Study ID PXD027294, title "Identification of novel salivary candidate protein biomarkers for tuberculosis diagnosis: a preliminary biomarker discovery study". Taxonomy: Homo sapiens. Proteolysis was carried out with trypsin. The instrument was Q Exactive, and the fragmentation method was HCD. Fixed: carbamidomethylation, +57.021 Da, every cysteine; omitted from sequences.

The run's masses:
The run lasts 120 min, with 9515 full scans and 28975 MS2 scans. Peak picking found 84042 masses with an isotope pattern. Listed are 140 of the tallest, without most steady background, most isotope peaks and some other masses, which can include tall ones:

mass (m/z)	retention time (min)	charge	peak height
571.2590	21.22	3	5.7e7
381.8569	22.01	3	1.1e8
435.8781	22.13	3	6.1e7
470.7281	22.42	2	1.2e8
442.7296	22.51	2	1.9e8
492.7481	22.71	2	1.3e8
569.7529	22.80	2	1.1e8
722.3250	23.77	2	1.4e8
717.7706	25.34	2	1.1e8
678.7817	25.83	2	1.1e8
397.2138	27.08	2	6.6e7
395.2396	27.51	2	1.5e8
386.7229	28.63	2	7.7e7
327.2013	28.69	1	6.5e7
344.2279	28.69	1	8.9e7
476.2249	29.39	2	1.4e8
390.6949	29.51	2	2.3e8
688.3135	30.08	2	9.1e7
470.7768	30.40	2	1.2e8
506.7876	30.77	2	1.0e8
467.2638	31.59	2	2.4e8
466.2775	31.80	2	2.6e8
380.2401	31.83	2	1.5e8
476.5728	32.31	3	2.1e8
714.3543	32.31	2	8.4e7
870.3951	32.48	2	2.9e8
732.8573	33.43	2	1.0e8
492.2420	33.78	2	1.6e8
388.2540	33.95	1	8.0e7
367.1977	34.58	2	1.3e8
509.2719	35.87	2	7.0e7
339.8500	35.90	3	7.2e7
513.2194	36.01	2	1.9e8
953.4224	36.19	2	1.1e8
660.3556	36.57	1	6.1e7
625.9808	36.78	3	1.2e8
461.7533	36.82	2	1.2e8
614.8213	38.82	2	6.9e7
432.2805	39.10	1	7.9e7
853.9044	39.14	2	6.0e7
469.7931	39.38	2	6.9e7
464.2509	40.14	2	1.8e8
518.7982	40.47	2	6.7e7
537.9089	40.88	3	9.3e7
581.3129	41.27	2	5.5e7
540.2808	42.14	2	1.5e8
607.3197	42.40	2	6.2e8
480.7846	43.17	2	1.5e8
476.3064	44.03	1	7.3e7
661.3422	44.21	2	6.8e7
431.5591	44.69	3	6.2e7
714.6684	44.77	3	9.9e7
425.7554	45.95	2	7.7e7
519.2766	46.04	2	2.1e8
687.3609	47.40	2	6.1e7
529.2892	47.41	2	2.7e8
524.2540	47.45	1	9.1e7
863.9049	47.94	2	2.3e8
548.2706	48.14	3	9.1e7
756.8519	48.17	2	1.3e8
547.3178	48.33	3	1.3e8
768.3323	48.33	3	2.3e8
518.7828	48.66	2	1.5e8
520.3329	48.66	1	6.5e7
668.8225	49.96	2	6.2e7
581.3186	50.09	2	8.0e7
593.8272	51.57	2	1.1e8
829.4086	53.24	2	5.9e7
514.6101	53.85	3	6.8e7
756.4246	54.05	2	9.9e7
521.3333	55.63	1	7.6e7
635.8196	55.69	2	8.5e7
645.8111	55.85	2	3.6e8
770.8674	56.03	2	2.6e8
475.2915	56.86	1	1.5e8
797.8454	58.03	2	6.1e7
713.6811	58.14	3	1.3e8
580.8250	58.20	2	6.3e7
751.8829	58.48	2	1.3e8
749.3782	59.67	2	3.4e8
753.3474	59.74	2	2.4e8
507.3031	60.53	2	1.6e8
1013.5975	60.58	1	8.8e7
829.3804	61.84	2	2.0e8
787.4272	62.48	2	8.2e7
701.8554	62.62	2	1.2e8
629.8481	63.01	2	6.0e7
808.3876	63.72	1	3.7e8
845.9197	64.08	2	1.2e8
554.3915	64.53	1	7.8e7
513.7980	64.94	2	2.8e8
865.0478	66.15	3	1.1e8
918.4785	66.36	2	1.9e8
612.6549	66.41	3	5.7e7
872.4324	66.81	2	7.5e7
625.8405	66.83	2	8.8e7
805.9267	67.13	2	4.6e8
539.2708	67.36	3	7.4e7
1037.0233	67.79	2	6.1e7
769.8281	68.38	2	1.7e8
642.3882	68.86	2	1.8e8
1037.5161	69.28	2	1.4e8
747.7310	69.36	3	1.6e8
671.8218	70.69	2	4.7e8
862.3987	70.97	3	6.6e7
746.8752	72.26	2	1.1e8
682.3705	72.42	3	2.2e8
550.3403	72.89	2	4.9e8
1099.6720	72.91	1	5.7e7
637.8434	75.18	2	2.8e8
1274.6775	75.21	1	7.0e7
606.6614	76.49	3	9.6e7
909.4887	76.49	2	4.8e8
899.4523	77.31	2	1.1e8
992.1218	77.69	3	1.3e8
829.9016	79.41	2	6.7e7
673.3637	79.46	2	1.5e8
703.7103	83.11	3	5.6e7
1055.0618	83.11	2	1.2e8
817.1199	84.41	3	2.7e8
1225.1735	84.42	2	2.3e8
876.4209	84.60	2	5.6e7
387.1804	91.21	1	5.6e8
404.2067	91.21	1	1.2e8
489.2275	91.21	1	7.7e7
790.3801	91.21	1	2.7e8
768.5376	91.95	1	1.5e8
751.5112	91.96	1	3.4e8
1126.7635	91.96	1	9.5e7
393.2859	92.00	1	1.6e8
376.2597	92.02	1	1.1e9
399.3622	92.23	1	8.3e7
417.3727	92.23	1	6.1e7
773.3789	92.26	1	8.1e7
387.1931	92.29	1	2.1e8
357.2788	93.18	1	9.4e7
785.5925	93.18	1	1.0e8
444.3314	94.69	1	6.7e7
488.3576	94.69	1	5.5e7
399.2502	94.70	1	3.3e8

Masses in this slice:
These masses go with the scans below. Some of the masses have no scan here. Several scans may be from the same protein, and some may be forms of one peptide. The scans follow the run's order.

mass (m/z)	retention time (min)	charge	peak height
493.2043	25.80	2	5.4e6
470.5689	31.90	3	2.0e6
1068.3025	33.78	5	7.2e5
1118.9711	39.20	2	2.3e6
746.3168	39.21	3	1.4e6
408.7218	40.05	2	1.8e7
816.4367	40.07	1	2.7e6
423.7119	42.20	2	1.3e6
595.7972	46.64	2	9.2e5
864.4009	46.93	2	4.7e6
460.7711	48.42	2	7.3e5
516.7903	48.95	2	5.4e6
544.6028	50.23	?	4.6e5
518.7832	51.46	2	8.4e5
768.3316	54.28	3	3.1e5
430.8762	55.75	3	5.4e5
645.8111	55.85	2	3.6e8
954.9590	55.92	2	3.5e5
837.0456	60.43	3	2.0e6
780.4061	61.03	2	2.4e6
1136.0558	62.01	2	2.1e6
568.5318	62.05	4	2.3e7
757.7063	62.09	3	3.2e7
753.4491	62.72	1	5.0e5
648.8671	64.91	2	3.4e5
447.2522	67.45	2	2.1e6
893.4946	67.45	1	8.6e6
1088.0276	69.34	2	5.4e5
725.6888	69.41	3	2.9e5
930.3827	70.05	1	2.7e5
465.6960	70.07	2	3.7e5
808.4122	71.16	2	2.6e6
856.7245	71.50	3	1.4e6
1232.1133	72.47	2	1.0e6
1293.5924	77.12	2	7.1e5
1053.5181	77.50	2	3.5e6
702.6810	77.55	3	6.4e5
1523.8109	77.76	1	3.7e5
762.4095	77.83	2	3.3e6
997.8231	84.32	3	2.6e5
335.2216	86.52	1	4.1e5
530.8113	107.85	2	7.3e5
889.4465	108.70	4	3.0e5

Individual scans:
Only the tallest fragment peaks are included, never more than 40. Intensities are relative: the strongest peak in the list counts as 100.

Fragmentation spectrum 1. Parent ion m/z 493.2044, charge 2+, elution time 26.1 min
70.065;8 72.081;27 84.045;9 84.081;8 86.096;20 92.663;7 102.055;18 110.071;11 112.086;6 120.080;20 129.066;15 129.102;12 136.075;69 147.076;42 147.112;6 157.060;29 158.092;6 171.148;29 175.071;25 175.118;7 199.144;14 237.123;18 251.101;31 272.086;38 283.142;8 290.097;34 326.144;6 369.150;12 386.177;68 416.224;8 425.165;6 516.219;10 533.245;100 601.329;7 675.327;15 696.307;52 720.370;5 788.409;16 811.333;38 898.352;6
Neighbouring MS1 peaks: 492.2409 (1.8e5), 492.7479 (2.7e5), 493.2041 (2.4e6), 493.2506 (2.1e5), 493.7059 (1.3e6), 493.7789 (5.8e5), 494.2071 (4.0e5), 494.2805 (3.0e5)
Fragment matches: 533.245 [y5] | 136.075 [immonium Y] | 386.177 [y4] | 696.307 [y6] | 147.076 [a2] | 272.086 [b3-H2O] | 811.333 [y7] | 290.097 [b3] | 157.060 [b2-H2O] | 175.071 [b2] | 120.080 [immonium F] | 369.150 [y4-NH3] | 516.219 [y5-NH3] | 175.118 [y1] | 158.092 [y1-NH3] | 112.086 [immonium R-NH3]
Best hit: SSDYFGN(-17.03)GR (likely, 70%)
Source protein: Alpha-amylase 1A (AMY1A, P0DUB6) (or a close relative), if the peptide is right

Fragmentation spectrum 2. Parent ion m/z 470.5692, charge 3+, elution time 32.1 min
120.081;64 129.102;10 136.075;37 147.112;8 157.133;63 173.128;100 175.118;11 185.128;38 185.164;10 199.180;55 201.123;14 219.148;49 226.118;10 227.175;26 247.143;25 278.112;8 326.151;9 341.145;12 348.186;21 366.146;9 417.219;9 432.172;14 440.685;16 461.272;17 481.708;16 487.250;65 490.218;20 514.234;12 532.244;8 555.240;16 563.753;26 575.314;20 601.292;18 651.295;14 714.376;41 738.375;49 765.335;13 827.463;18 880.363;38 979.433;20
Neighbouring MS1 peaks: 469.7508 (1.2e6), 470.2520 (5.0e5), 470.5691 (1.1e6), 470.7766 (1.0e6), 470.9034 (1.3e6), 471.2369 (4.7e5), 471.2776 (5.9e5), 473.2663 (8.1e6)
Fragment matches: 120.081 [immonium F] | 157.133 [a2] | 880.363 [y7] | 185.128 [b2] | 563.753 [y9 2+] | 490.218 [y8 2+] | 979.433 [y8] | 440.685 [y7 2+] | 555.240 [y9-NH3 2+] | 481.708 [y8-NH3 2+] | 432.172 [y7-NH3 2+] | 651.295 [y5] | 765.335 [y6] | 514.234 [y4] | 175.118 [y1] | 326.151 [y5 2+] | 417.219 [y3]
Best hit: ALVFVDNHD(-18.01)NQR (very likely, 85%)
Source protein: Alpha-amylase 1A (AMY1A, P0DUB6) (or a close relative)

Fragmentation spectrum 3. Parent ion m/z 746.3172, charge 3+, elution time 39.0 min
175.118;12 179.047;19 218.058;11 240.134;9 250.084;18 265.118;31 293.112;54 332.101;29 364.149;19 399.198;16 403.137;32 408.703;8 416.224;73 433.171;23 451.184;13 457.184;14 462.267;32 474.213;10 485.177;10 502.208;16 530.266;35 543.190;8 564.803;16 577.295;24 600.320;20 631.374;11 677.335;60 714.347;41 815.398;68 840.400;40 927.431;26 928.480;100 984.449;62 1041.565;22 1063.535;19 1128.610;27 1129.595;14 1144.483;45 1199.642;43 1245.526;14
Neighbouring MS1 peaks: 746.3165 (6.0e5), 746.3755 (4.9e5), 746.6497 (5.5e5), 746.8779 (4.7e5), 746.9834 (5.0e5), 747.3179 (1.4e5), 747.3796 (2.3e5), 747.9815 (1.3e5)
Fragment matches: 416.224 [y4] | 984.449 [y9] | 677.335 [y6] | 1144.483 [y10] | 840.400 [y7] | 530.266 [y5] | 403.137 [b4] | 332.101 [b3] | 927.431 [y8] | 502.208 [b5] | 399.198 [y4-NH3] | 1245.526 [y11] | 175.118 [y1] | 218.058 [b2] | 474.213 [a5] | 485.177 [b5-NH3]
Best hit: CGNAVSAGTSSTCGSYFNPGSR (near certain, 99%)
Source protein: Alpha-amylase 1A (AMY1A, P0DUB6) (or a close relative)

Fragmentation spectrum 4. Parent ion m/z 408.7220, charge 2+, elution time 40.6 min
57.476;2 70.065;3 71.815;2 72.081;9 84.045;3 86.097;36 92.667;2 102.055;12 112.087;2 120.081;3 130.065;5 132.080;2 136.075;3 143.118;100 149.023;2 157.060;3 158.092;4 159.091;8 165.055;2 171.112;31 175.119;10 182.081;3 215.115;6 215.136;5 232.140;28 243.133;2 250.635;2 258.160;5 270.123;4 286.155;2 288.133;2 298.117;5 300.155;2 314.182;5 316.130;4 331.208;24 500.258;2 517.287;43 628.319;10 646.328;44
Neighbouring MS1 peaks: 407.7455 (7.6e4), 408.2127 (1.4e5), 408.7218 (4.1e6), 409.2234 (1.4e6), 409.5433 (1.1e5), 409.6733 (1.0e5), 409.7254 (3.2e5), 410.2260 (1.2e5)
Fragment matches: 143.118 [a2] | 646.328 [y5] | 517.287 [y4] | 86.097 [immonium L/I] | 171.112 [b2] | 232.140 [y2] | 331.208 [y3] | 102.055 [immonium E] | 628.319 [y5-H2O] | 175.119 [y1] | 72.081 [immonium V] | 159.091 [immonium W] | 215.115 [y2-NH3] | 314.182 [y3-NH3] | 298.117 [EW-H2O internal] | 258.160 [WV-CO internal] | 316.130 [EW internal] | 158.092 [y1-NH3] | 84.045 [immonium E-H2O] | 300.155 [b3] | 288.133 [EW-CO internal] | 112.087 [immonium R-NH3] | 250.635 [y4-NH3 2+] | 286.155 [WV internal] | 243.133 [LE internal] | 500.258 [y4-NH3]
Best hit: GLEWVGR (near certain, 99%)
Source protein: Immunoglobulin heavy variable 3-72 (IGHV3-72, A0A0B4J1Y9) (or a close relative)

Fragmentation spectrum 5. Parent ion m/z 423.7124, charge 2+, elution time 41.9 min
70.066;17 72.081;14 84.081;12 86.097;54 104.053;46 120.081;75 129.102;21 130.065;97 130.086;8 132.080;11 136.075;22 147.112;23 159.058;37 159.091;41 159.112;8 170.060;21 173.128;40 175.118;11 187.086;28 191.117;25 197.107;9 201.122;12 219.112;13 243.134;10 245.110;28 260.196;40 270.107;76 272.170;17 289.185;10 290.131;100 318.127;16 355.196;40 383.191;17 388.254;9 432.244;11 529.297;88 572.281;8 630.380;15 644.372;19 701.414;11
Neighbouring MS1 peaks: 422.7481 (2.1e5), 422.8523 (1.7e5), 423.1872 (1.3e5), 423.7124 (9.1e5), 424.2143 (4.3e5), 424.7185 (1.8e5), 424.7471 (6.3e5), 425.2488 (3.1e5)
Fragment matches: 290.131 [a2] | 529.297 [y5] | 270.107 [PGD internal] | 86.097 [immonium L/I] | 104.053 [immonium M] | 159.091 [immonium W] | 260.196 [y2] | 147.112 [y1] | 129.102 [y1-H2O] | 383.191 [PGDI internal] | 70.066 [immonium P] | 318.127 [b2] | 84.081 [immonium K-NH3] | 432.244 [y4] | 130.086 [y1-NH3]
Best hit: MWPGDIK (very likely, 90%)
Source protein: Alpha-amylase 1A (AMY1A, P0DUB6) (or a close relative)

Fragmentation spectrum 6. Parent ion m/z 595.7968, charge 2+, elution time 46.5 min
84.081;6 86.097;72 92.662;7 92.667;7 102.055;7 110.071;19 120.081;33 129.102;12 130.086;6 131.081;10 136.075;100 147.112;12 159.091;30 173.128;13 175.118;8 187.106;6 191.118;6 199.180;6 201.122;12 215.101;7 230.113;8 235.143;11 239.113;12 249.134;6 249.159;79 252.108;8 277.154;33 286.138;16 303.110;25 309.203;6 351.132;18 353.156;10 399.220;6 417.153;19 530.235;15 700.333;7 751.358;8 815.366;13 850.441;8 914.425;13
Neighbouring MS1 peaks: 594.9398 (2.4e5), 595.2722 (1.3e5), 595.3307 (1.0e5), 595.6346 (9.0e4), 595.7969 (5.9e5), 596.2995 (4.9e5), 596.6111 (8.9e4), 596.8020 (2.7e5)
Fragment matches: 136.075 [immonium Y] | 249.159 [a2] | 86.097 [immonium L/I] | 277.154 [b2] | 303.110 [y2] | 417.153 [y3] | 110.071 [immonium H] | 286.138 [VDA internal] | 530.235 [y4] | 815.366 [y7] | 914.425 [y8] | 239.113 [y2-CH4SO] | 353.156 [y3-CH4SO] | 252.108 [NH internal] | 850.441 [y8-CH4SO] | 215.101 [VD internal] | 700.333 [y6] | 102.055 [y1-CH4SO] | 187.106 [VD-CO internal] | 399.220 [DAVI internal]
Best hit: IYVDAVINHM(+15.99) (very likely, 95%)
Source protein: Alpha-amylase 1A (AMY1A, P0DUB6) (or a close relative)

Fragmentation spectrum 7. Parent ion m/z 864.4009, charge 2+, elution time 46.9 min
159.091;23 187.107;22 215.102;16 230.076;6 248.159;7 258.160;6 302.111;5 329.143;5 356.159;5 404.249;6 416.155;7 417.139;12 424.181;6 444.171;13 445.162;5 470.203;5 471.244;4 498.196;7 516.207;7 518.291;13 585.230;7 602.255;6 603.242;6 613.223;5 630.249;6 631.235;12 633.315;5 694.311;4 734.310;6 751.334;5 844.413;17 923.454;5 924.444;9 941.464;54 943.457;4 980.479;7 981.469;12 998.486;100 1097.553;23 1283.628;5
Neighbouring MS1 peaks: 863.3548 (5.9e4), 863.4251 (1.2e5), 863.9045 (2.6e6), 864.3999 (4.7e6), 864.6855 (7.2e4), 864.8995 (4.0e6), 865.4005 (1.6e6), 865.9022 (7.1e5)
Fragment matches: 998.486 [y10] | 941.464 [y9] | 1097.553 [y11] | 159.091 [immonium W] | 187.107 [a2] | 844.413 [y8] | 215.102 [b2] | 518.291 [y5] | 444.171 [b4] | 924.444 [y9-NH3] | 248.159 [y2] | 416.155 [NDW internal] | 980.479 [y10-H2O] | 630.249 [b5] | 602.255 [a5] | 424.181 [PPND internal] | 230.076 [ND internal] | 404.249 [y4] | 613.223 [b5-NH3] | 302.111 [DW internal] | 633.315 [y6] | 329.143 [b3] | 1283.628 [y12] | 923.454 [y9-H2O]
Best hit: DVNDWVGPPNDNGVTK with an M+1 precursor (very likely, 85%)
Source protein: Alpha-amylase 1A (AMY1A, P0DUB6)

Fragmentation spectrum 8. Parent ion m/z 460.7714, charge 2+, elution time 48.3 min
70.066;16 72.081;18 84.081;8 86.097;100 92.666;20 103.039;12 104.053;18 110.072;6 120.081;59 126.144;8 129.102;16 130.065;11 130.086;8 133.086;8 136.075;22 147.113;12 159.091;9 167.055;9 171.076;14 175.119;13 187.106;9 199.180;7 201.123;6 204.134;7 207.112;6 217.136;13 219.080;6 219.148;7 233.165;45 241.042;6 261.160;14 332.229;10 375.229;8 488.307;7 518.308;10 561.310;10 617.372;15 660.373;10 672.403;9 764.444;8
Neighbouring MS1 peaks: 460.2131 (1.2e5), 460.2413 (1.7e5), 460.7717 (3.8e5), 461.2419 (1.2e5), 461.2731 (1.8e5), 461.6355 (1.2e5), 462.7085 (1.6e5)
Fragment matches: 86.097 [immonium L/I] | 120.081 [immonium F] | 72.081 [immonium V] | 129.102 [a1] | 617.372 [y5] | 147.113 [y1] | 518.308 [y4] | 332.229 [y3] | 187.106 [y2-NH3] | 159.091 [immonium W] | 764.444 [y6] | 130.086 [y1-NH3] | 84.081 [immonium K-NH3] | 204.134 [y2]
Best hit: (+43.01)-IFVWKGK (likely, 65%); or IFVWK(+43.01)GK (long shot, 20%)
Source protein: Gelsolin (GSN, P06396) (or a close relative)

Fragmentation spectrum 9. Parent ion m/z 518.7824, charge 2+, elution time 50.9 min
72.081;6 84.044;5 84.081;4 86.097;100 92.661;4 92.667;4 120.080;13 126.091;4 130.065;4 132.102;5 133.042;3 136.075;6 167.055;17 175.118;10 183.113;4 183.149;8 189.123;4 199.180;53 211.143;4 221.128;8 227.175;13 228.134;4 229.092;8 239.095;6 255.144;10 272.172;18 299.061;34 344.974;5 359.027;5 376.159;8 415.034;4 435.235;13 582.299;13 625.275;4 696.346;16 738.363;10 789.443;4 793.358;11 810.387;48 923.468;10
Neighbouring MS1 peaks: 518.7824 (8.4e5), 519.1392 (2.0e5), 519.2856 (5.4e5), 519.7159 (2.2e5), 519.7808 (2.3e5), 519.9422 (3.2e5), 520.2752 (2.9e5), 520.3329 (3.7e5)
Fragment matches: -
Best hit: no confident match

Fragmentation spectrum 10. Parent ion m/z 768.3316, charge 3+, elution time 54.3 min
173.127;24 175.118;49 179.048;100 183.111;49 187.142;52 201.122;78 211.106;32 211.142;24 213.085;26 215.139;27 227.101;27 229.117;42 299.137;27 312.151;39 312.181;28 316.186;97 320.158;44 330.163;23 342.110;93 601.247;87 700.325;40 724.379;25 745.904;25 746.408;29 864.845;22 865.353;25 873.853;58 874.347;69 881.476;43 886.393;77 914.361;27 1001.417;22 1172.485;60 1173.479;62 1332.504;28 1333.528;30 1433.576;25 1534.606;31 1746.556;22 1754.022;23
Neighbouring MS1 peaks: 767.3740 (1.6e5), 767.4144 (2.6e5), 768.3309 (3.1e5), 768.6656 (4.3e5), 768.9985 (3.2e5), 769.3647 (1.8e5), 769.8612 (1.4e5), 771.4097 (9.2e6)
Fragment matches: 601.247 [y4] | 201.122 [a2] | 886.393 [y6] | 1173.479 [y9 isotope] | 1172.485 [y9] | 873.853 [y14 2+] | 187.142 [TI-CO internal] | 175.118 [y1] | 229.117 [b2] | 700.325 [y5] | 312.151 [b3-H2O] | 211.106 [b2-H2O] | 1534.606 [y12] | 312.181 [y2] | 1332.504 [y10] | 215.139 [TI internal] | 213.085 [PD internal] | 865.353 [y14-H2O 2+ isotope] | 1433.576 [y11] | 330.163 [b3] | 1001.417 [y7] | 864.845 [y14-H2O 2+]
Best hit: EVTINPDTTCGNDWVCEHR (near certain, 99%)
Source protein: Alpha-amylase 1A (AMY1A, P0DUB6) (or a close relative)

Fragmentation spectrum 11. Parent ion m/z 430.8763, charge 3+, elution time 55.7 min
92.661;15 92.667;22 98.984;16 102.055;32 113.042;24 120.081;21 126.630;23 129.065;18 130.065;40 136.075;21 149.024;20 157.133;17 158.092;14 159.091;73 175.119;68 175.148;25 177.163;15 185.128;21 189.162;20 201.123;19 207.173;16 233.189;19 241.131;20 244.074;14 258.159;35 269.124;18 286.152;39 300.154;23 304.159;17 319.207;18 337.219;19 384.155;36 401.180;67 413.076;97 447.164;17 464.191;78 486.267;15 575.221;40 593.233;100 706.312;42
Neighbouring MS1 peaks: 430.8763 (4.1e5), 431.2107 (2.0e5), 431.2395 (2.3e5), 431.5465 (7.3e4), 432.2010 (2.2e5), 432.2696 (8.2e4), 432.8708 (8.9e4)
Fragment matches: 593.233 [y4] | 464.191 [y3] | 159.091 [immonium W] | 175.119 [y1] | 401.180 [b3] | 706.312 [y5] | 575.221 [y4-H2O] | 286.152 [b2] | 258.159 [a2] | 102.055 [immonium E] | 300.154 [DIA internal] | 185.128 [IA internal] | 304.159 [y2] | 447.164 [y3-NH3] | 157.133 [IA-CO internal] | 158.092 [y1-NH3]
Best hit: WVDIALECER (near certain, 99%)
Source protein: Alpha-amylase 1A (AMY1A, P0DUB6) (or a close relative)

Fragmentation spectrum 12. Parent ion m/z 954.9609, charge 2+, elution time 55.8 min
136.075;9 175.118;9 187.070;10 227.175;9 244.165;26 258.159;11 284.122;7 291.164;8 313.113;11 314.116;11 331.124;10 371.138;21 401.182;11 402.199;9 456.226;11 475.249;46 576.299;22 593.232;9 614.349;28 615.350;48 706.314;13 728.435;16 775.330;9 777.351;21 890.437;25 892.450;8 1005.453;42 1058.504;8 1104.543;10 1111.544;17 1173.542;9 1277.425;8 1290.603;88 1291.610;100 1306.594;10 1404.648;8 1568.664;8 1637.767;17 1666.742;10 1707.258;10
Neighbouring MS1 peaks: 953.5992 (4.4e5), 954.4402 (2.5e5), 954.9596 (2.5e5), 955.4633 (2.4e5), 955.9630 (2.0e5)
Against scan 11, this peptide measures about 618.30 Da heavier. Shared peaks include scan 11's y1, y4 and y5.
Fragment matches: 1291.610 [y10 isotope] | 1290.603 [y10] | 1005.453 [y8] | 890.437 [y7] | 777.351 [y6] | 706.314 [y5] | 401.182 [WVD internal] | 1104.543 [y9] | 175.118 [y1] | 593.232 [y4]
Best hit: FEWRWVDIALECER (near certain, 99%)
Source protein: Alpha-amylase 1A (AMY1A, P0DUB6) (or a close relative)

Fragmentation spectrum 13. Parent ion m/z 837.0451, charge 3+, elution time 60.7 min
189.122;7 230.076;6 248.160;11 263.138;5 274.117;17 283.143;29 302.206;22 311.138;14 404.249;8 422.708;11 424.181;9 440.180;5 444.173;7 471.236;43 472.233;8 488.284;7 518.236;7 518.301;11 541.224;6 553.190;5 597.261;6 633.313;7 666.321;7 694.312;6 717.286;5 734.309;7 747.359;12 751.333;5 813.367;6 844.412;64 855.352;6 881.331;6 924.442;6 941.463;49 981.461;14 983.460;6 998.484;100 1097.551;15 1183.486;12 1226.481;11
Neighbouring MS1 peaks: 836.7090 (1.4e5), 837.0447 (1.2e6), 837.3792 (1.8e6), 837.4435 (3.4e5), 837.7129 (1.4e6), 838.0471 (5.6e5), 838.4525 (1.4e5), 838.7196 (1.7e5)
Fragment matches: 998.484 [y10] | 844.412 [y8] | 941.463 [y9] | 471.236 [y9 2+] | 283.143 [a2] | 1097.551 [y11] | 311.138 [b2] | 981.461 [y10-NH3] | 747.359 [y7] | 422.708 [y8 2+] | 248.160 [y2] | 1226.481 [b10] | 424.181 [PPND internal] | 404.249 [y4] | 444.173 [DVND internal] | 633.313 [y6] | 230.076 [ND internal] | 597.261 [PNDNGV internal] | 924.442 [y9-NH3] | 881.331 [b7-NH3]
Best hit: YFE(+43.99)NGKDVNDWVGPPNDNGVTK (long shot, 30%)
Source protein: Alpha-amylase 1A (AMY1A, P0DUB6), if the peptide is right

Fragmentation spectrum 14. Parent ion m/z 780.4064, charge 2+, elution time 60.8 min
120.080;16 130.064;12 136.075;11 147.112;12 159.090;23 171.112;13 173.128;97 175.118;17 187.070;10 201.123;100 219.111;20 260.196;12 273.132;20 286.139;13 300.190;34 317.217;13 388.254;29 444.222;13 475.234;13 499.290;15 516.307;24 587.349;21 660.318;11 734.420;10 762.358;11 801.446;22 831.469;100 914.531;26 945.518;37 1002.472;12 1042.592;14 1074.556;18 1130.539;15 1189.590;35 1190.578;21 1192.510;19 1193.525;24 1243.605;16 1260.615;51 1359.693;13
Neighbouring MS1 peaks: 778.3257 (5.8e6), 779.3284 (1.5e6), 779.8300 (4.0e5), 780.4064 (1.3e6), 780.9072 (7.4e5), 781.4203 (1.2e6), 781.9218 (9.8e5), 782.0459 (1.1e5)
Fragment matches: 831.469 [y8] | 201.123 [b2] | 173.128 [a2] | 1260.615 [y12] | 945.518 [y9] | 1189.590 [y11] | 300.190 [b3] | 388.254 [y4] | 516.307 [y5] | 587.349 [y6] | 219.111 [FA internal] | 1074.556 [y10] | 1243.605 [y12-NH3] | 120.080 [immonium F] | 499.290 [y5-NH3] | 171.112 [VA internal] | 1359.693 [y13] | 286.139 [VAD internal] | 444.222 [PFAQ internal] | 260.196 [y2] | 147.112 [y1] | 734.420 [y7] | 187.070 [AD internal]
Best hit: SLVADENPFAQGALK (near certain, 99%)
Source protein: Gelsolin (GSN, P06396)

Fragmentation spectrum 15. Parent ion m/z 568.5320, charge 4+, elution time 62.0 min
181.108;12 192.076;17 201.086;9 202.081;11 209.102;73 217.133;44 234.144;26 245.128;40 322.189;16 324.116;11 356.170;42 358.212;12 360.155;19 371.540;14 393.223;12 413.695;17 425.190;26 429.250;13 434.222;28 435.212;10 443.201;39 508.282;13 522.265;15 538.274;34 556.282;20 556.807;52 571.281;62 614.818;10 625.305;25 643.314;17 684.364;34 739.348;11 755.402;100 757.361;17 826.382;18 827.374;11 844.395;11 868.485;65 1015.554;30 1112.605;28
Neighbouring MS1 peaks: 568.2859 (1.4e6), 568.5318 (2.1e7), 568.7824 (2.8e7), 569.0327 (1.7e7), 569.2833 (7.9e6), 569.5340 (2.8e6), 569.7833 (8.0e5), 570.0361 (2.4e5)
Fragment matches: 755.402 [y7] | 209.102 [b2] | 868.485 [y8] | 571.281 [y5] | 556.807 [y10 2+] | 217.133 [PF-CO internal] | 356.170 [b3] | 245.128 [PF internal] | 443.201 [b4] | 684.364 [y6] | 538.274 [b5-H2O] | 1015.554 [y9] | 1112.605 [y10] | 434.222 [y4] | 234.144 [y2] | 425.190 [b4-H2O] | 625.305 [b6-H2O] | 556.282 [b5] | 360.155 [DPF internal] | 826.382 [b8-H2O] | 643.314 [b6] | 757.361 [b7] | 413.695 [b8-H2O 2+] | 322.189 [AIH internal] | 371.540 [y10 3+] | 429.250 [PFIA internal] | 508.282 [y9 2+] | 358.212 [PFI internal] | 181.108 [a2] | 393.223 [AIHA internal] | 202.081 [SN internal] | 739.348 [b7-H2O] | 844.395 [b8] | 201.086 [AE internal]
Best hit: AHFSISNSAEDPFIAIHAESK (near certain, 99%)
Source protein: Alpha-amylase 1A (AMY1A, P0DUB6) (or a close relative)

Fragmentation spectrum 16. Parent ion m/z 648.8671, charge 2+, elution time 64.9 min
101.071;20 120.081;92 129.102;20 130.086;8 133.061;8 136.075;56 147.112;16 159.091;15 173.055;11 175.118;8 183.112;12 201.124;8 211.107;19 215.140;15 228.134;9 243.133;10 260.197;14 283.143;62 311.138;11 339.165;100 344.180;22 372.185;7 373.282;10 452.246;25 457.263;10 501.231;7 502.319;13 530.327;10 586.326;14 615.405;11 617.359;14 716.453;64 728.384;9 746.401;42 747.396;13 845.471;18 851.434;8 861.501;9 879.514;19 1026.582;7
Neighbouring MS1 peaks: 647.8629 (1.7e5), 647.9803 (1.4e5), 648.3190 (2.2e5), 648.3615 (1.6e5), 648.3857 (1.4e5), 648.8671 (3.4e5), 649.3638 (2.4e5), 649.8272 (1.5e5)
Fragment matches: 120.081 [immonium F] | 716.453 [y6] | 136.075 [immonium Y] | 344.180 [TIE internal] | 129.102 [y1-H2O] | 879.514 [y7] | 147.112 [y1] | 260.197 [y2] | 502.319 [y4] | 615.405 [y5] | 373.282 [y3] | 457.263 [TIEI internal] | 861.501 [y7-H2O] | 130.086 [y1-NH3] | 1026.582 [y8]
Best hit: NRFYTIEILK (near certain, 99%)
Source protein: Prolactin-inducible protein (PIP, P12273)

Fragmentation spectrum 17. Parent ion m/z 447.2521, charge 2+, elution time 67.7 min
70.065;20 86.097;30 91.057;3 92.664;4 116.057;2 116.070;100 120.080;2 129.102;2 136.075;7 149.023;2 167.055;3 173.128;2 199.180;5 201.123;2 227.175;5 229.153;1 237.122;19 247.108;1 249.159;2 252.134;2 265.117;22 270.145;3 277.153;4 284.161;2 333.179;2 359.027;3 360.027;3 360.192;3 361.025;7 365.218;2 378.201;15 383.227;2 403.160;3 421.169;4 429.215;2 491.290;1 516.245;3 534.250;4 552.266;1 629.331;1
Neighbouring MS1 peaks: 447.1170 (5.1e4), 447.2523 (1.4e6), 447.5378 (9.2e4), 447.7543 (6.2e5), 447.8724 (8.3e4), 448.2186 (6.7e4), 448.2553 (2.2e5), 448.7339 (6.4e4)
Fragment matches: 116.070 [y1] | 86.097 [immonium L/I] | 265.117 [b2] | 70.065 [immonium P] | 237.122 [a2] | 378.201 [b3] | 136.075 [immonium Y] | 199.180 [LI-CO internal] | 227.175 [LI internal] | 277.153 [YL internal] | 360.192 [b3-H2O] | 201.123 [IS internal] | 173.128 [IS-CO internal] | 249.159 [YL-CO internal] | 247.108 [b2-H2O] | 491.290 [b4] | 229.153 [y2]
Best hit: TYLISSIP (very likely, 95%)
Source protein: Prolactin-inducible protein (PIP, P12273)

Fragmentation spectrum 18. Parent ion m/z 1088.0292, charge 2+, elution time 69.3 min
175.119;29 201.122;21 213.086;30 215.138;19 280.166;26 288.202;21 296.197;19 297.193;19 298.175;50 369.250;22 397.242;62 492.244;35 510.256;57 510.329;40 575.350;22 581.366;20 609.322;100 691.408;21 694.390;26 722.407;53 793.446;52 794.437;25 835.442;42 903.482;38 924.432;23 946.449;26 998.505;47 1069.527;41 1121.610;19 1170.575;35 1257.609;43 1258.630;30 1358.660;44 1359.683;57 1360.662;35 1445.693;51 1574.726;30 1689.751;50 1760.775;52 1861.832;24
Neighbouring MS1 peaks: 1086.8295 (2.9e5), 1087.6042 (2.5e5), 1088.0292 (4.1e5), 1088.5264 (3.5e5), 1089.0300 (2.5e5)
Fragment matches: 397.242 [b4-H2O] | 1760.775 [y16] | 1445.693 [y13] | 1689.751 [y15] | 998.505 [y8] | 1358.660 [y12] | 1257.609 [y11] | 835.442 [y7] | 1069.527 [y9] | 1170.575 [y10] | 1574.726 [y14] | 175.119 [y1] | 1861.832 [y17] | 575.350 [y5] | 288.202 [y2] | 201.122 [b2] | 215.138 [TI internal] | 296.197 [b3-H2O]
Best hit: VTITADESTSTAYMELSSLR (near certain, 99%)
Source protein: Immunoglobulin heavy variable 1-69D (IGHV1-69D, A0A0B4J2H0)

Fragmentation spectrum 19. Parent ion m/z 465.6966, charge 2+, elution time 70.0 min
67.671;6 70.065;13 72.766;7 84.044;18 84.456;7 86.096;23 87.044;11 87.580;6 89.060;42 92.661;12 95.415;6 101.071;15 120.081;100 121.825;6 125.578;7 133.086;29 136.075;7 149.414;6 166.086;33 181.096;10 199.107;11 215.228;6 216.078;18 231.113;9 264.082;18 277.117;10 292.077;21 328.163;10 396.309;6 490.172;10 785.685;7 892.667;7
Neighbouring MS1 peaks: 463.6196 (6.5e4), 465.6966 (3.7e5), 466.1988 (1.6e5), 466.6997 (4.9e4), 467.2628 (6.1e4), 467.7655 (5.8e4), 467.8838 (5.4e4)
Fragment matches: 120.081 [immonium F] | 166.086 [y1] | 292.077 [b2] | 264.082 [a2] | 84.044 [immonium Q-NH3] | 101.071 [immonium Q] | 70.065 [immonium P] | 199.107 [PT internal] | 181.096 [PT-H2O internal] | 490.172 [b4] | 277.117 [y2-NH3]
Best hit: CMPTFQF (very likely, 90%)
Source protein: Thioredoxin (TXN, P10599)

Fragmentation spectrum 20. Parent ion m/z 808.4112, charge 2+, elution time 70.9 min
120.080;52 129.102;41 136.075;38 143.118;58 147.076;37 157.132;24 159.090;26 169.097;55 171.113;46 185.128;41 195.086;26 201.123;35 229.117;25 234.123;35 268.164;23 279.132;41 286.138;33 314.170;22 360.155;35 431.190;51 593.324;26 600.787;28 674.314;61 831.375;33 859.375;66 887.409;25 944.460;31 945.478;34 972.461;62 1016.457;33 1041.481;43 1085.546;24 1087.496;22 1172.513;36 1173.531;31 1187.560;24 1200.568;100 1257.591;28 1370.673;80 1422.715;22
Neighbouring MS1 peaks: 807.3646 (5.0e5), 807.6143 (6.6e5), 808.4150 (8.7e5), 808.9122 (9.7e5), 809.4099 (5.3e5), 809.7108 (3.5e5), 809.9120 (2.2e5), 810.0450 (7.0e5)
Fragment matches: 1200.568 [b10] | 1370.673 [b12] | 859.375 [b7] | 972.461 [b8] | 185.128 [b2] | 136.075 [immonium Y] | 147.076 [y2] | 831.375 [a7] | 286.138 [DIG internal] | 944.460 [a8] | 600.787 [b10 2+] | 1085.546 [b9] | 157.132 [a2] | 314.170 [b3]
Best hit: IAEYMNHLIDIGVAG (near certain, 99%)
Source protein: Alpha-amylase 1A (AMY1A, P0DUB6) (or a close relative)

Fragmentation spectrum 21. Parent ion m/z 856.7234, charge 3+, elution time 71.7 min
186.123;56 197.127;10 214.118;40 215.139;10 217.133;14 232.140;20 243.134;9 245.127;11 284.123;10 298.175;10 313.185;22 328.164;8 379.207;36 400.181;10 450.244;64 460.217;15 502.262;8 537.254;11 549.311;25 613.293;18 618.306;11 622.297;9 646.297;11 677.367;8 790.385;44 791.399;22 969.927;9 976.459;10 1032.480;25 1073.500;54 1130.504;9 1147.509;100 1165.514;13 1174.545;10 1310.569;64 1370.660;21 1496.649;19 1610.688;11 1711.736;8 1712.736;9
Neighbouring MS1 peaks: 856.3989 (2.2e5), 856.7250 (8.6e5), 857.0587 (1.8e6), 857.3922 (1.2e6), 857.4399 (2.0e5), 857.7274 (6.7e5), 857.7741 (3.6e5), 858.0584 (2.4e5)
Fragment matches: 1147.509 [y11] | 450.244 [y4] | 1310.569 [y12] | 186.123 [a2] | 214.118 [b2] | 379.207 [y3] | 1032.480 [y10] | 549.311 [y5] | 313.185 [b3] | 232.140 [y2] | 1496.649 [y13] | 613.293 [b6] | 460.217 [PFTN internal] | 217.133 [PF-CO internal] | 1610.688 [y14] | 245.127 [PF internal] | 646.297 [PFTNW internal] | 400.181 [VDGQ internal] | 1712.736 [y15 isotope] | 969.927 [y17-NH3 2+] | 1711.736 [y15] | 677.367 [y6]
Best hit: NVVDGQPFTNWYDN(-17.03)GSNQVAFGR (likely, 70%)
Source protein: Alpha-amylase 1A (AMY1A, P0DUB6) (or a close relative), if the peptide is right

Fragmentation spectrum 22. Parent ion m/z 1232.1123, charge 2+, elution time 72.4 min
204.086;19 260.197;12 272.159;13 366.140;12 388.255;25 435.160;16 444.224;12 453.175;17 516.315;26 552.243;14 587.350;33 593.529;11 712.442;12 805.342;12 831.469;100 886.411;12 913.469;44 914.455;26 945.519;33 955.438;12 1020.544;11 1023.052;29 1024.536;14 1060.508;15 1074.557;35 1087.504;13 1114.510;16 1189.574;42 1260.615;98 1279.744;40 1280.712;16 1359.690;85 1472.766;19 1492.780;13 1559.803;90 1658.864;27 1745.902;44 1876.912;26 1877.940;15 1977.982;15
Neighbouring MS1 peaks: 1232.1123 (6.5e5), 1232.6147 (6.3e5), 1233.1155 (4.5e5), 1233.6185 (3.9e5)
Against scan 14, this peptide measures about 903.41 Da heavier. The peaks in common include that scan's y5, y6, y8, y9, y10, y11, y12 and y13.
Fragment matches: 831.469 [y8] | 1260.615 [y12] | 1559.803 [y15] | 1359.690 [y13] | 1745.902 [y17] | 1189.574 [y11] | 1074.557 [y10] | 945.519 [y9] | 587.350 [y6] | 1658.864 [y16] | 516.315 [y5] | 1876.912 [y18] | 388.255 [y4] | 1472.766 [y14] | 1977.982 [y19] | 1087.504 [b12-NH3] | 444.224 [PFAQ internal] | 260.197 [y2] | 805.342 [b9] | 886.411 [b10-H2O]
Best hit: VSNGAGTMSVSLVADENPFAQGALK (near certain, 99%)
Source protein: Gelsolin (GSN, P06396)

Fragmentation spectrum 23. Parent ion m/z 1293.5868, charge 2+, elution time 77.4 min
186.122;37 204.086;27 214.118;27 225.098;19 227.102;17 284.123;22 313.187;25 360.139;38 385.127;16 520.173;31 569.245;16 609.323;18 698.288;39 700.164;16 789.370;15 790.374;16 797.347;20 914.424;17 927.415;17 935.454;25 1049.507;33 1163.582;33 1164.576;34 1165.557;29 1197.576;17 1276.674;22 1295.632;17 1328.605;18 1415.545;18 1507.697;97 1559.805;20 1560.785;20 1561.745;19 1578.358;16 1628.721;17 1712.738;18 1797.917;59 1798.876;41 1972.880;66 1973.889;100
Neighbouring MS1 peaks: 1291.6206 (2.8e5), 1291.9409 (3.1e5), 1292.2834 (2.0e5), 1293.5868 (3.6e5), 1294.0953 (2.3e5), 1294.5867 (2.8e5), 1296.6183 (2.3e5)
Fragment matches: 1973.889 [y17] | 186.122 [a2] | 214.118 [b2] | 313.187 [b3] | 935.454 [y9] | 1712.738 [y15-NH3] | 1328.605 [y12] | 1628.721 [y14]
Best hit: NVVDGQPFTNWYDN(+0.98)GSNQVAFGR (long shot, 25%); or NVVDGQPFTNWYDNGSN(+0.98)QVAFGR (long shot, 5%)
Source protein: Alpha-amylase 1A (AMY1A, P0DUB6) (or a close relative), if the peptide is right

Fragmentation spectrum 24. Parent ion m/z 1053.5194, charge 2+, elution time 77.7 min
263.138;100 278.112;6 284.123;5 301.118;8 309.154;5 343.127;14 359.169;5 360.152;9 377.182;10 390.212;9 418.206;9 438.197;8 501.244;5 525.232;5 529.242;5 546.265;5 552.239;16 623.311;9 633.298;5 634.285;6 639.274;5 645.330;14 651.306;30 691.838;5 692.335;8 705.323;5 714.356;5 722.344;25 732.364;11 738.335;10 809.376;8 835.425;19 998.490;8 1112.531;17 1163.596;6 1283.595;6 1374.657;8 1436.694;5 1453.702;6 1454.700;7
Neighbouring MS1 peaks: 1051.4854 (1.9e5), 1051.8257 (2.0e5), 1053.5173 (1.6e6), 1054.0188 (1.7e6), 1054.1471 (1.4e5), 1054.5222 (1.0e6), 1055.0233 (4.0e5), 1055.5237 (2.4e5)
Fragment matches: 263.138 [y2] | 651.306 [PPNENV internal] | 552.239 [PPNEN internal] | 645.330 [b7] | 732.364 [b8] | 377.182 [y3] | 418.206 [b5] | 390.212 [a5] | 360.152 [y3-NH3] | 1374.657 [y12] | 438.197 [PPNE internal] | 1454.700 [b15 isotope] | 1283.595 [b13] | 278.112 [YN internal] | 1453.702 [b15] | 529.242 [b6-NH3] | 309.154 [PPN internal] | 546.265 [b6] | 714.356 [b8-H2O] | 359.169 [y3-H2O]
Best hit: GFGGVQVSPPNENVAIYNPF (very likely, 90%)
Source protein: Pancreatic alpha-amylase (AMY2A, P04746)

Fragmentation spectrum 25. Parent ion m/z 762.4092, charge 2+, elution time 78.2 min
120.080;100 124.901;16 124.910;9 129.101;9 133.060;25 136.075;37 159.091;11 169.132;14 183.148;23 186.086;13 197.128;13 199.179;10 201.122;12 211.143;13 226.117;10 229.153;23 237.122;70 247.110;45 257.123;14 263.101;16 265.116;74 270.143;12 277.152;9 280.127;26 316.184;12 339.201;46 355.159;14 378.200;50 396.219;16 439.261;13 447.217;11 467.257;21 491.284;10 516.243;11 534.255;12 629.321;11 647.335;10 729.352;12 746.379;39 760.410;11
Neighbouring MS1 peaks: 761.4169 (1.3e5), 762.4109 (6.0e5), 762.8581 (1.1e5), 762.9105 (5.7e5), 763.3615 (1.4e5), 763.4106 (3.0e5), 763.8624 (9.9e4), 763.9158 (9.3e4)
Against scan 17, this peptide measures about 630.31 Da heavier. The peaks in common include that scan's b2, b3 and b4. Moved by the same mass: that scan's y1 to 746.379 (y7 here).
Fragment matches: 120.080 [immonium F] | 265.116 [b2] | 237.122 [a2] | 378.200 [b3] | 339.201 [PLQ internal] | 746.379 [y7] | 136.075 [immonium Y] | 280.127 [y2] | 133.060 [y1] | 183.148 [IP-CO internal] | 467.257 [PLQGA internal] | 263.101 [y2-NH3] | 396.219 [PLQG internal] | 257.123 [QGA internal] | 211.143 [IP internal] | 186.086 [QG internal] | 201.122 [IS internal] | 729.352 [y7-NH3] | 647.335 [b6-H2O] | 491.284 [b4] | 277.152 [YL internal]
Best hit: TYLISSIPLQGAFN (very likely, 90%)
Source protein: Prolactin-inducible protein (PIP, P12273)

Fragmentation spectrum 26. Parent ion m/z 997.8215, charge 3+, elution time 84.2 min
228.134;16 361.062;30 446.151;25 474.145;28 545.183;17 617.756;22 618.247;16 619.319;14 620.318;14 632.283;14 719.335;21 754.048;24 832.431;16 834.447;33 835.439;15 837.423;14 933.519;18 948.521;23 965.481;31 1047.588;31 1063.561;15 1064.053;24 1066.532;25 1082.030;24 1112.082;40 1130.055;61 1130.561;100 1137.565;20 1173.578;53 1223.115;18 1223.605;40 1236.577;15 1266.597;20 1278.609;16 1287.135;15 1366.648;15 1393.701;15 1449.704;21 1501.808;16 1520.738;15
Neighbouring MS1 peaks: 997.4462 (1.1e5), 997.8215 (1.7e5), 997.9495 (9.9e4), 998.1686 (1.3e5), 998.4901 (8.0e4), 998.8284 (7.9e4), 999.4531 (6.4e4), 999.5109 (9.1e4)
Fragment matches: 1130.561 [y18 2+] | 1173.578 [y8] | 1223.605 [y20 2+] | 1082.030 [y17 2+] | 1266.597 [b13-NH3] | 1278.609 [y21-H2O 2+] | 1520.738 [y11-H2O]
Best hit: GFGGVQVSPPNENVAIHN(+0.98)PFRPWWER (long shot, 30%); or GFGGVQVSPPN(+0.98)ENVAIHNPFRPWWER (long shot, 10%); or GFGGVQVSPPNEN(+0.98)VAIHNPFRPWWER (long shot, 10%)
Source protein: Alpha-amylase 1A (AMY1A, P0DUB6) (or a close relative), if the peptide is right

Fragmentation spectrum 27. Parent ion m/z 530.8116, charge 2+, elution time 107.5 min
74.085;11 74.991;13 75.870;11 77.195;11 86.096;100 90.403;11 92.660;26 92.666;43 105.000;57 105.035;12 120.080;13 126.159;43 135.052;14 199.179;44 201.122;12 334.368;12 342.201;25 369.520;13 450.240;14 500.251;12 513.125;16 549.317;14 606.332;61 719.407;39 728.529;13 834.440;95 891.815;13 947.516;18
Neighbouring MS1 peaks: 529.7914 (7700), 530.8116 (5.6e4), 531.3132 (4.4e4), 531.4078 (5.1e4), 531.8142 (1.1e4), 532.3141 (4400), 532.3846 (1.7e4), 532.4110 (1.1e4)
Fragment matches: 86.096 [immonium L/I] | 834.440 [y8] | 606.332 [y6] | 199.179 [a2] | 719.407 [y7] | 342.201 [b3] | 947.516 [y9] | 450.240 [y4] | 549.317 [y5] | 120.080 [immonium F]
Best hit: LIDIGVAGFR (near certain, 99%)
Source protein: Alpha-amylase 1A (AMY1A, P0DUB6) (or a close relative)

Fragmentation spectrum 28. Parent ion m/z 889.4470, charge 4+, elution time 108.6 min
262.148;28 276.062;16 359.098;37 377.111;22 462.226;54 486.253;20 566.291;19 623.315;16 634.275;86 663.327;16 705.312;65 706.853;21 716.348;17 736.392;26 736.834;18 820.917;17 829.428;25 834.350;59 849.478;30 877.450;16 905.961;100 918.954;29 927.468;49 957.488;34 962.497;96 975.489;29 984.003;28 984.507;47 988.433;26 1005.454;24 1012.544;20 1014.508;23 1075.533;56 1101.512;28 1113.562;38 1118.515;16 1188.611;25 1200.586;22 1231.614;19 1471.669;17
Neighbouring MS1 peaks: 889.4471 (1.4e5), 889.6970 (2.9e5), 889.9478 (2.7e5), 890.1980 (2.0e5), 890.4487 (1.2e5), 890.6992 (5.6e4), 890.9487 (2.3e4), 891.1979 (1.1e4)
Fragment matches: -
Best hit: unassigned

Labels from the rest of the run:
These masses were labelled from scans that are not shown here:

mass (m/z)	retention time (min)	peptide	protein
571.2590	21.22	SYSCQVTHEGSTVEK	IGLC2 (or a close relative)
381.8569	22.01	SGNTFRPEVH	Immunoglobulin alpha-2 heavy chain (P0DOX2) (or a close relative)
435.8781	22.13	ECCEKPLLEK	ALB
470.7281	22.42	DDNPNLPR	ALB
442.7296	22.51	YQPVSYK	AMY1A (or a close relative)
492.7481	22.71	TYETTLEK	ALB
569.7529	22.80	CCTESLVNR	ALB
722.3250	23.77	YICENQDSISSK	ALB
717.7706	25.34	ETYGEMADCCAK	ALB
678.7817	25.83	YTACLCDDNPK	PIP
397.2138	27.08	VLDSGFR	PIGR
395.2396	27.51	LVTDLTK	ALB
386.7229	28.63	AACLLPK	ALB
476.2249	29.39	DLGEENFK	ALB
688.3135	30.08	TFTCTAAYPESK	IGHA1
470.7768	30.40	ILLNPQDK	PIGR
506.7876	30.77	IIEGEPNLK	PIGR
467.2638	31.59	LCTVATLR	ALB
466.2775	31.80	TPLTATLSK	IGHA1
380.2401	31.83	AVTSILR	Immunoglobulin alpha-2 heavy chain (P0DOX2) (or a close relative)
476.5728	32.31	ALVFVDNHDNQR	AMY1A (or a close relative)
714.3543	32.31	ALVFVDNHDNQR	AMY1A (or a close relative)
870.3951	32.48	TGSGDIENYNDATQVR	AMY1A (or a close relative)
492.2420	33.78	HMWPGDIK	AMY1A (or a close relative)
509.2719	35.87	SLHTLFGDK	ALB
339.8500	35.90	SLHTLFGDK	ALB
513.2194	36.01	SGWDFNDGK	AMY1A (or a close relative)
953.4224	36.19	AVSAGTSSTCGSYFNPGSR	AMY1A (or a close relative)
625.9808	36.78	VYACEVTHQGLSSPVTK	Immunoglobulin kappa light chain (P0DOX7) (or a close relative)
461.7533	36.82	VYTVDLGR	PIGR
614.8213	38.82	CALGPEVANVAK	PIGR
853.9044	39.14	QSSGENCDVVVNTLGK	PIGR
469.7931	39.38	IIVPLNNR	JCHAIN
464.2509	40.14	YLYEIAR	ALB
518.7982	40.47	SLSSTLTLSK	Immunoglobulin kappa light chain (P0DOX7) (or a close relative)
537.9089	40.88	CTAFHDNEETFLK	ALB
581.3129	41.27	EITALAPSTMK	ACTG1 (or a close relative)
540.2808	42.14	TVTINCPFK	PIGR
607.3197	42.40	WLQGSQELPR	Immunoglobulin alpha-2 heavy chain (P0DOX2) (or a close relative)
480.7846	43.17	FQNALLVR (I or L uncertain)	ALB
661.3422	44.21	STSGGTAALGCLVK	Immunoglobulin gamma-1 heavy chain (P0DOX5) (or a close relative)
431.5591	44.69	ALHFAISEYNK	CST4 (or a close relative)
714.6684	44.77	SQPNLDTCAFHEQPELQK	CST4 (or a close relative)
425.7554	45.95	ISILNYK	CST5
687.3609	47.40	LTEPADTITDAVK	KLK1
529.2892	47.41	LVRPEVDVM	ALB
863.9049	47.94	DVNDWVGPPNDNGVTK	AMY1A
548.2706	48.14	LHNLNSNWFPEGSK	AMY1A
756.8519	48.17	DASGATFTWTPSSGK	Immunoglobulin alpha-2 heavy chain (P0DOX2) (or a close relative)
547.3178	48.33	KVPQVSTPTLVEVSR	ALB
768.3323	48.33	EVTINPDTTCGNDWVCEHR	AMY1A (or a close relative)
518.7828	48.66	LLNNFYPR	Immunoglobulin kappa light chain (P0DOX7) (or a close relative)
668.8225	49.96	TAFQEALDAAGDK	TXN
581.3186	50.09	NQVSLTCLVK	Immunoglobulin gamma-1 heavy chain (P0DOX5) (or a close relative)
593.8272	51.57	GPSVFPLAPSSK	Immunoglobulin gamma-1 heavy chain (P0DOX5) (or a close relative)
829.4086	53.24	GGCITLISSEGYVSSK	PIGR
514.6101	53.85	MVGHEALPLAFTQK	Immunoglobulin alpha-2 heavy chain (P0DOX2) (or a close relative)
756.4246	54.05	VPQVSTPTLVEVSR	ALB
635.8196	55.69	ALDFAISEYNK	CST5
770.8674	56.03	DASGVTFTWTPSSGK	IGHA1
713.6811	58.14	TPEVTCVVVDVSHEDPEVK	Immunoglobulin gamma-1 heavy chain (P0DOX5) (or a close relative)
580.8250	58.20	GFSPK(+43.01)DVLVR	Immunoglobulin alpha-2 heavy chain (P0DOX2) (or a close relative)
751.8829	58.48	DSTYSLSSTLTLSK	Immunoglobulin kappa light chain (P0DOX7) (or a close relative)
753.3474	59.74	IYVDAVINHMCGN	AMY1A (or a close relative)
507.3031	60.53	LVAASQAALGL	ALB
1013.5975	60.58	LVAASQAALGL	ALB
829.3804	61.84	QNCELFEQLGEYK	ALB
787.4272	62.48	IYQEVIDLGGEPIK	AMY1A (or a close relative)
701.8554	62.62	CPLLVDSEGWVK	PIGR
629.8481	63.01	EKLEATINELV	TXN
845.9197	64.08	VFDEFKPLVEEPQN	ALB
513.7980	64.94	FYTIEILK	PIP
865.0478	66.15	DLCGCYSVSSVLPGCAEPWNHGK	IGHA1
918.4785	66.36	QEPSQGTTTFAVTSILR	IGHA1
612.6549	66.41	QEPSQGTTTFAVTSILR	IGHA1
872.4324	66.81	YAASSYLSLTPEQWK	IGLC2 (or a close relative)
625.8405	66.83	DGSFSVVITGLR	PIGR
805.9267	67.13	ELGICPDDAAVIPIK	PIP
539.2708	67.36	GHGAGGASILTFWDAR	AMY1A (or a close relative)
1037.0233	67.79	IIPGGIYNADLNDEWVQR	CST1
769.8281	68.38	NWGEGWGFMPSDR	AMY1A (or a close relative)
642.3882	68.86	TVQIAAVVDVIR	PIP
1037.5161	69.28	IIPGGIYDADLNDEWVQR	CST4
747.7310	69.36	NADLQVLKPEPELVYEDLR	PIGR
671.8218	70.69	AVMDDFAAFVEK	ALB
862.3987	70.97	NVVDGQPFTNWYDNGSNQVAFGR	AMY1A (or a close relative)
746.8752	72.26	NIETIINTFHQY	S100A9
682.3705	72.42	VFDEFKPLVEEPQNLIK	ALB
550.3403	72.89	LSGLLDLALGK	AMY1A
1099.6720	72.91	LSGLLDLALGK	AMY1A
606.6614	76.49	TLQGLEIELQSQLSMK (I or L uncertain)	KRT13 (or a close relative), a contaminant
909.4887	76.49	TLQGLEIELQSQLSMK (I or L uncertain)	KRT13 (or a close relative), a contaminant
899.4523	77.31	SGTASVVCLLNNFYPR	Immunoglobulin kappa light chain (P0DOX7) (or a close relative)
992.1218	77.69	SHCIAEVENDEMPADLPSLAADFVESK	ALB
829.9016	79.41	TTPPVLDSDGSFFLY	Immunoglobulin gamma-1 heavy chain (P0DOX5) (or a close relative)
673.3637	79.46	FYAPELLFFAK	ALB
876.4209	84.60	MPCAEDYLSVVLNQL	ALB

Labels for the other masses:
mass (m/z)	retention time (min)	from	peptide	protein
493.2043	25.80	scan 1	SSDYFGN(-17.03)GR (uncertain)	AMY1A (or a close relative), if the peptide is right
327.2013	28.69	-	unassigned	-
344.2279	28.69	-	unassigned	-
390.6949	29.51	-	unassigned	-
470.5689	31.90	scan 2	ALVFVDNHD(-18.01)NQR	AMY1A (or a close relative)
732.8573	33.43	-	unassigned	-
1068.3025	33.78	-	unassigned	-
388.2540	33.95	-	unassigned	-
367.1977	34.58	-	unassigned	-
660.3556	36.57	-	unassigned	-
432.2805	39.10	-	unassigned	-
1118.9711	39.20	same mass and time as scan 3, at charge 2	CGNAVSAGTSSTCGSYFNPGSR	AMY1A (or a close relative)
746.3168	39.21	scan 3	CGNAVSAGTSSTCGSYFNPGSR	AMY1A (or a close relative)
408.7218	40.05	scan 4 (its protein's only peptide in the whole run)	GLEWVGR	IGHV3-72 (or a close relative) (rests on one peptide)
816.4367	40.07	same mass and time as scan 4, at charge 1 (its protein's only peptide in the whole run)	GLEWVGR	IGHV3-72 (or a close relative) (rests on one peptide)
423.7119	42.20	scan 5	MWPGDIK	AMY1A (or a close relative)
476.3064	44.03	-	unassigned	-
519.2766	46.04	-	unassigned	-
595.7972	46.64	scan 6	IYVDAVINHM(+15.99)	AMY1A (or a close relative)
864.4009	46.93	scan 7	DVNDWVGPPNDNGVTK with an M+1 precursor	AMY1A
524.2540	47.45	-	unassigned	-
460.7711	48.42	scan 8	(+43.01)-IFVWKGK (site uncertain)	GSN (or a close relative)
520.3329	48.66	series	likely a PEG-type polymer or detergent, one of a series with steps of C2H4O	-
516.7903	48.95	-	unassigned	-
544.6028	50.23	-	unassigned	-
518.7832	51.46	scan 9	unassigned	-
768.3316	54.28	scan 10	EVTINPDTTCGNDWVCEHR	AMY1A (or a close relative)
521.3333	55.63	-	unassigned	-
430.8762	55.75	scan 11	WVDIALECER	AMY1A (or a close relative)
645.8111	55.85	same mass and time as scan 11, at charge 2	WVDIALECER	AMY1A (or a close relative)
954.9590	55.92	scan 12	FEWRWVDIALECER	AMY1A (or a close relative)
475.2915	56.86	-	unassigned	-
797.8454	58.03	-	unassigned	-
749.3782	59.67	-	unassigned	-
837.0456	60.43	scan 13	YFE(+43.99)NGKDVNDWVGPPNDNGVTK (only a guess)	AMY1A, if the peptide is right
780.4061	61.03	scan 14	SLVADENPFAQGALK	GSN
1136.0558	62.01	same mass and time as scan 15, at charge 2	AHFSISNSAEDPFIAIHAESK	AMY1A (or a close relative)
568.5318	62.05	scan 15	AHFSISNSAEDPFIAIHAESK	AMY1A (or a close relative)
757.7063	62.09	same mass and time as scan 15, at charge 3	AHFSISNSAEDPFIAIHAESK	AMY1A (or a close relative)
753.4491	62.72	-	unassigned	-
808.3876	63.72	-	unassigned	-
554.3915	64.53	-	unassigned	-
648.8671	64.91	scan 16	NRFYTIEILK	PIP
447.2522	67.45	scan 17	TYLISSIP	PIP
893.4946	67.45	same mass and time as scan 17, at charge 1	TYLISSIP	PIP
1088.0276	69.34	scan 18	VTITADESTSTAYMELSSLR	IGHV1-69D
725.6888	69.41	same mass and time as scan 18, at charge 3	VTITADESTSTAYMELSSLR	IGHV1-69D
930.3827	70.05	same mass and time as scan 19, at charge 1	CMPTFQF	TXN
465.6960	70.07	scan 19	CMPTFQF	TXN
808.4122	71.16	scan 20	IAEYMNHLIDIGVAG	AMY1A (or a close relative)
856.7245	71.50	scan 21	NVVDGQPFTNWYDN(-17.03)GSNQVAFGR (uncertain)	AMY1A (or a close relative), if the peptide is right
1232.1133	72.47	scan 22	VSNGAGTMSVSLVADENPFAQGALK	GSN
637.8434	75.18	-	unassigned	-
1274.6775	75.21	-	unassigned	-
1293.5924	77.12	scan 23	NVVDGQPFTNWYDN(+0.98)GSNQVAFGR (only a guess)	AMY1A (or a close relative), if the peptide is right
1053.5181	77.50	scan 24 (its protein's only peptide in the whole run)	GFGGVQVSPPNENVAIYNPF	AMY2A (rests on one peptide)
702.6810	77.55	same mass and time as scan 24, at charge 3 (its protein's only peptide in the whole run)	GFGGVQVSPPNENVAIYNPF	AMY2A (rests on one peptide)
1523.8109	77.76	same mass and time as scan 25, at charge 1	TYLISSIPLQGAFN	PIP
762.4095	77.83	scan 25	TYLISSIPLQGAFN	PIP
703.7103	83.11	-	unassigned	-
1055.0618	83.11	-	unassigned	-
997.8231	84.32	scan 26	GFGGVQVSPPNENVAIHN(+0.98)PFRPWWER (only a guess)	AMY1A (or a close relative), if the peptide is right
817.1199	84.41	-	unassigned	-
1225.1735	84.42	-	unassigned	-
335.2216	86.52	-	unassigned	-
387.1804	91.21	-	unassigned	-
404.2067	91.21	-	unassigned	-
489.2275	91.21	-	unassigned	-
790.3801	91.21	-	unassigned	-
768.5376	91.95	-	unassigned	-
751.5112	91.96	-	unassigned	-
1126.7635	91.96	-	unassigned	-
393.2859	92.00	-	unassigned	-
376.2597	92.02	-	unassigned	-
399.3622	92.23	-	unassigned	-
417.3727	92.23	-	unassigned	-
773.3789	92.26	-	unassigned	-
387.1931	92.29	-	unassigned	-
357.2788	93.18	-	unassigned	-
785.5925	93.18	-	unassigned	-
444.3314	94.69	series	likely a PEG-type polymer or detergent, one of a series with steps of C2H4O	-
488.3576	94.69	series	likely a PEG-type polymer or detergent, one of a series with steps of C2H4O	-
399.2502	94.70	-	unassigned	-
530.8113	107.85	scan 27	LIDIGVAGFR	AMY1A (or a close relative)
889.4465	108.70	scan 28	unassigned	-

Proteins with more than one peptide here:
- Scans 2, 3, 5, 6, 7, 10, 11, 12, 15, 20 and 27: 11 peptides of Alpha-amylase 1A (AMY1A, P0DUB6). These scans cover residues 32-45, 108-139, 194-210, 217-223, 307-318, 368-402 and 490-510 of its 511 residues. 10 of the peptides could also come from a close relative. Scans 1, 13, 21, 23 and 26 may belong here too.
- Scans 8, 14 and 22: 3 peptides of Gelsolin (GSN, P06396). These scans cover residues 303-327 and 342-348 of its 782 residues. 1 of the peptides could also come from a close relative.
- Scans 16, 17 and 25: 3 peptides of Prolactin-inducible protein (PIP, P12273). These scans cover residues 70-83 and 135-144 of its 146 residues.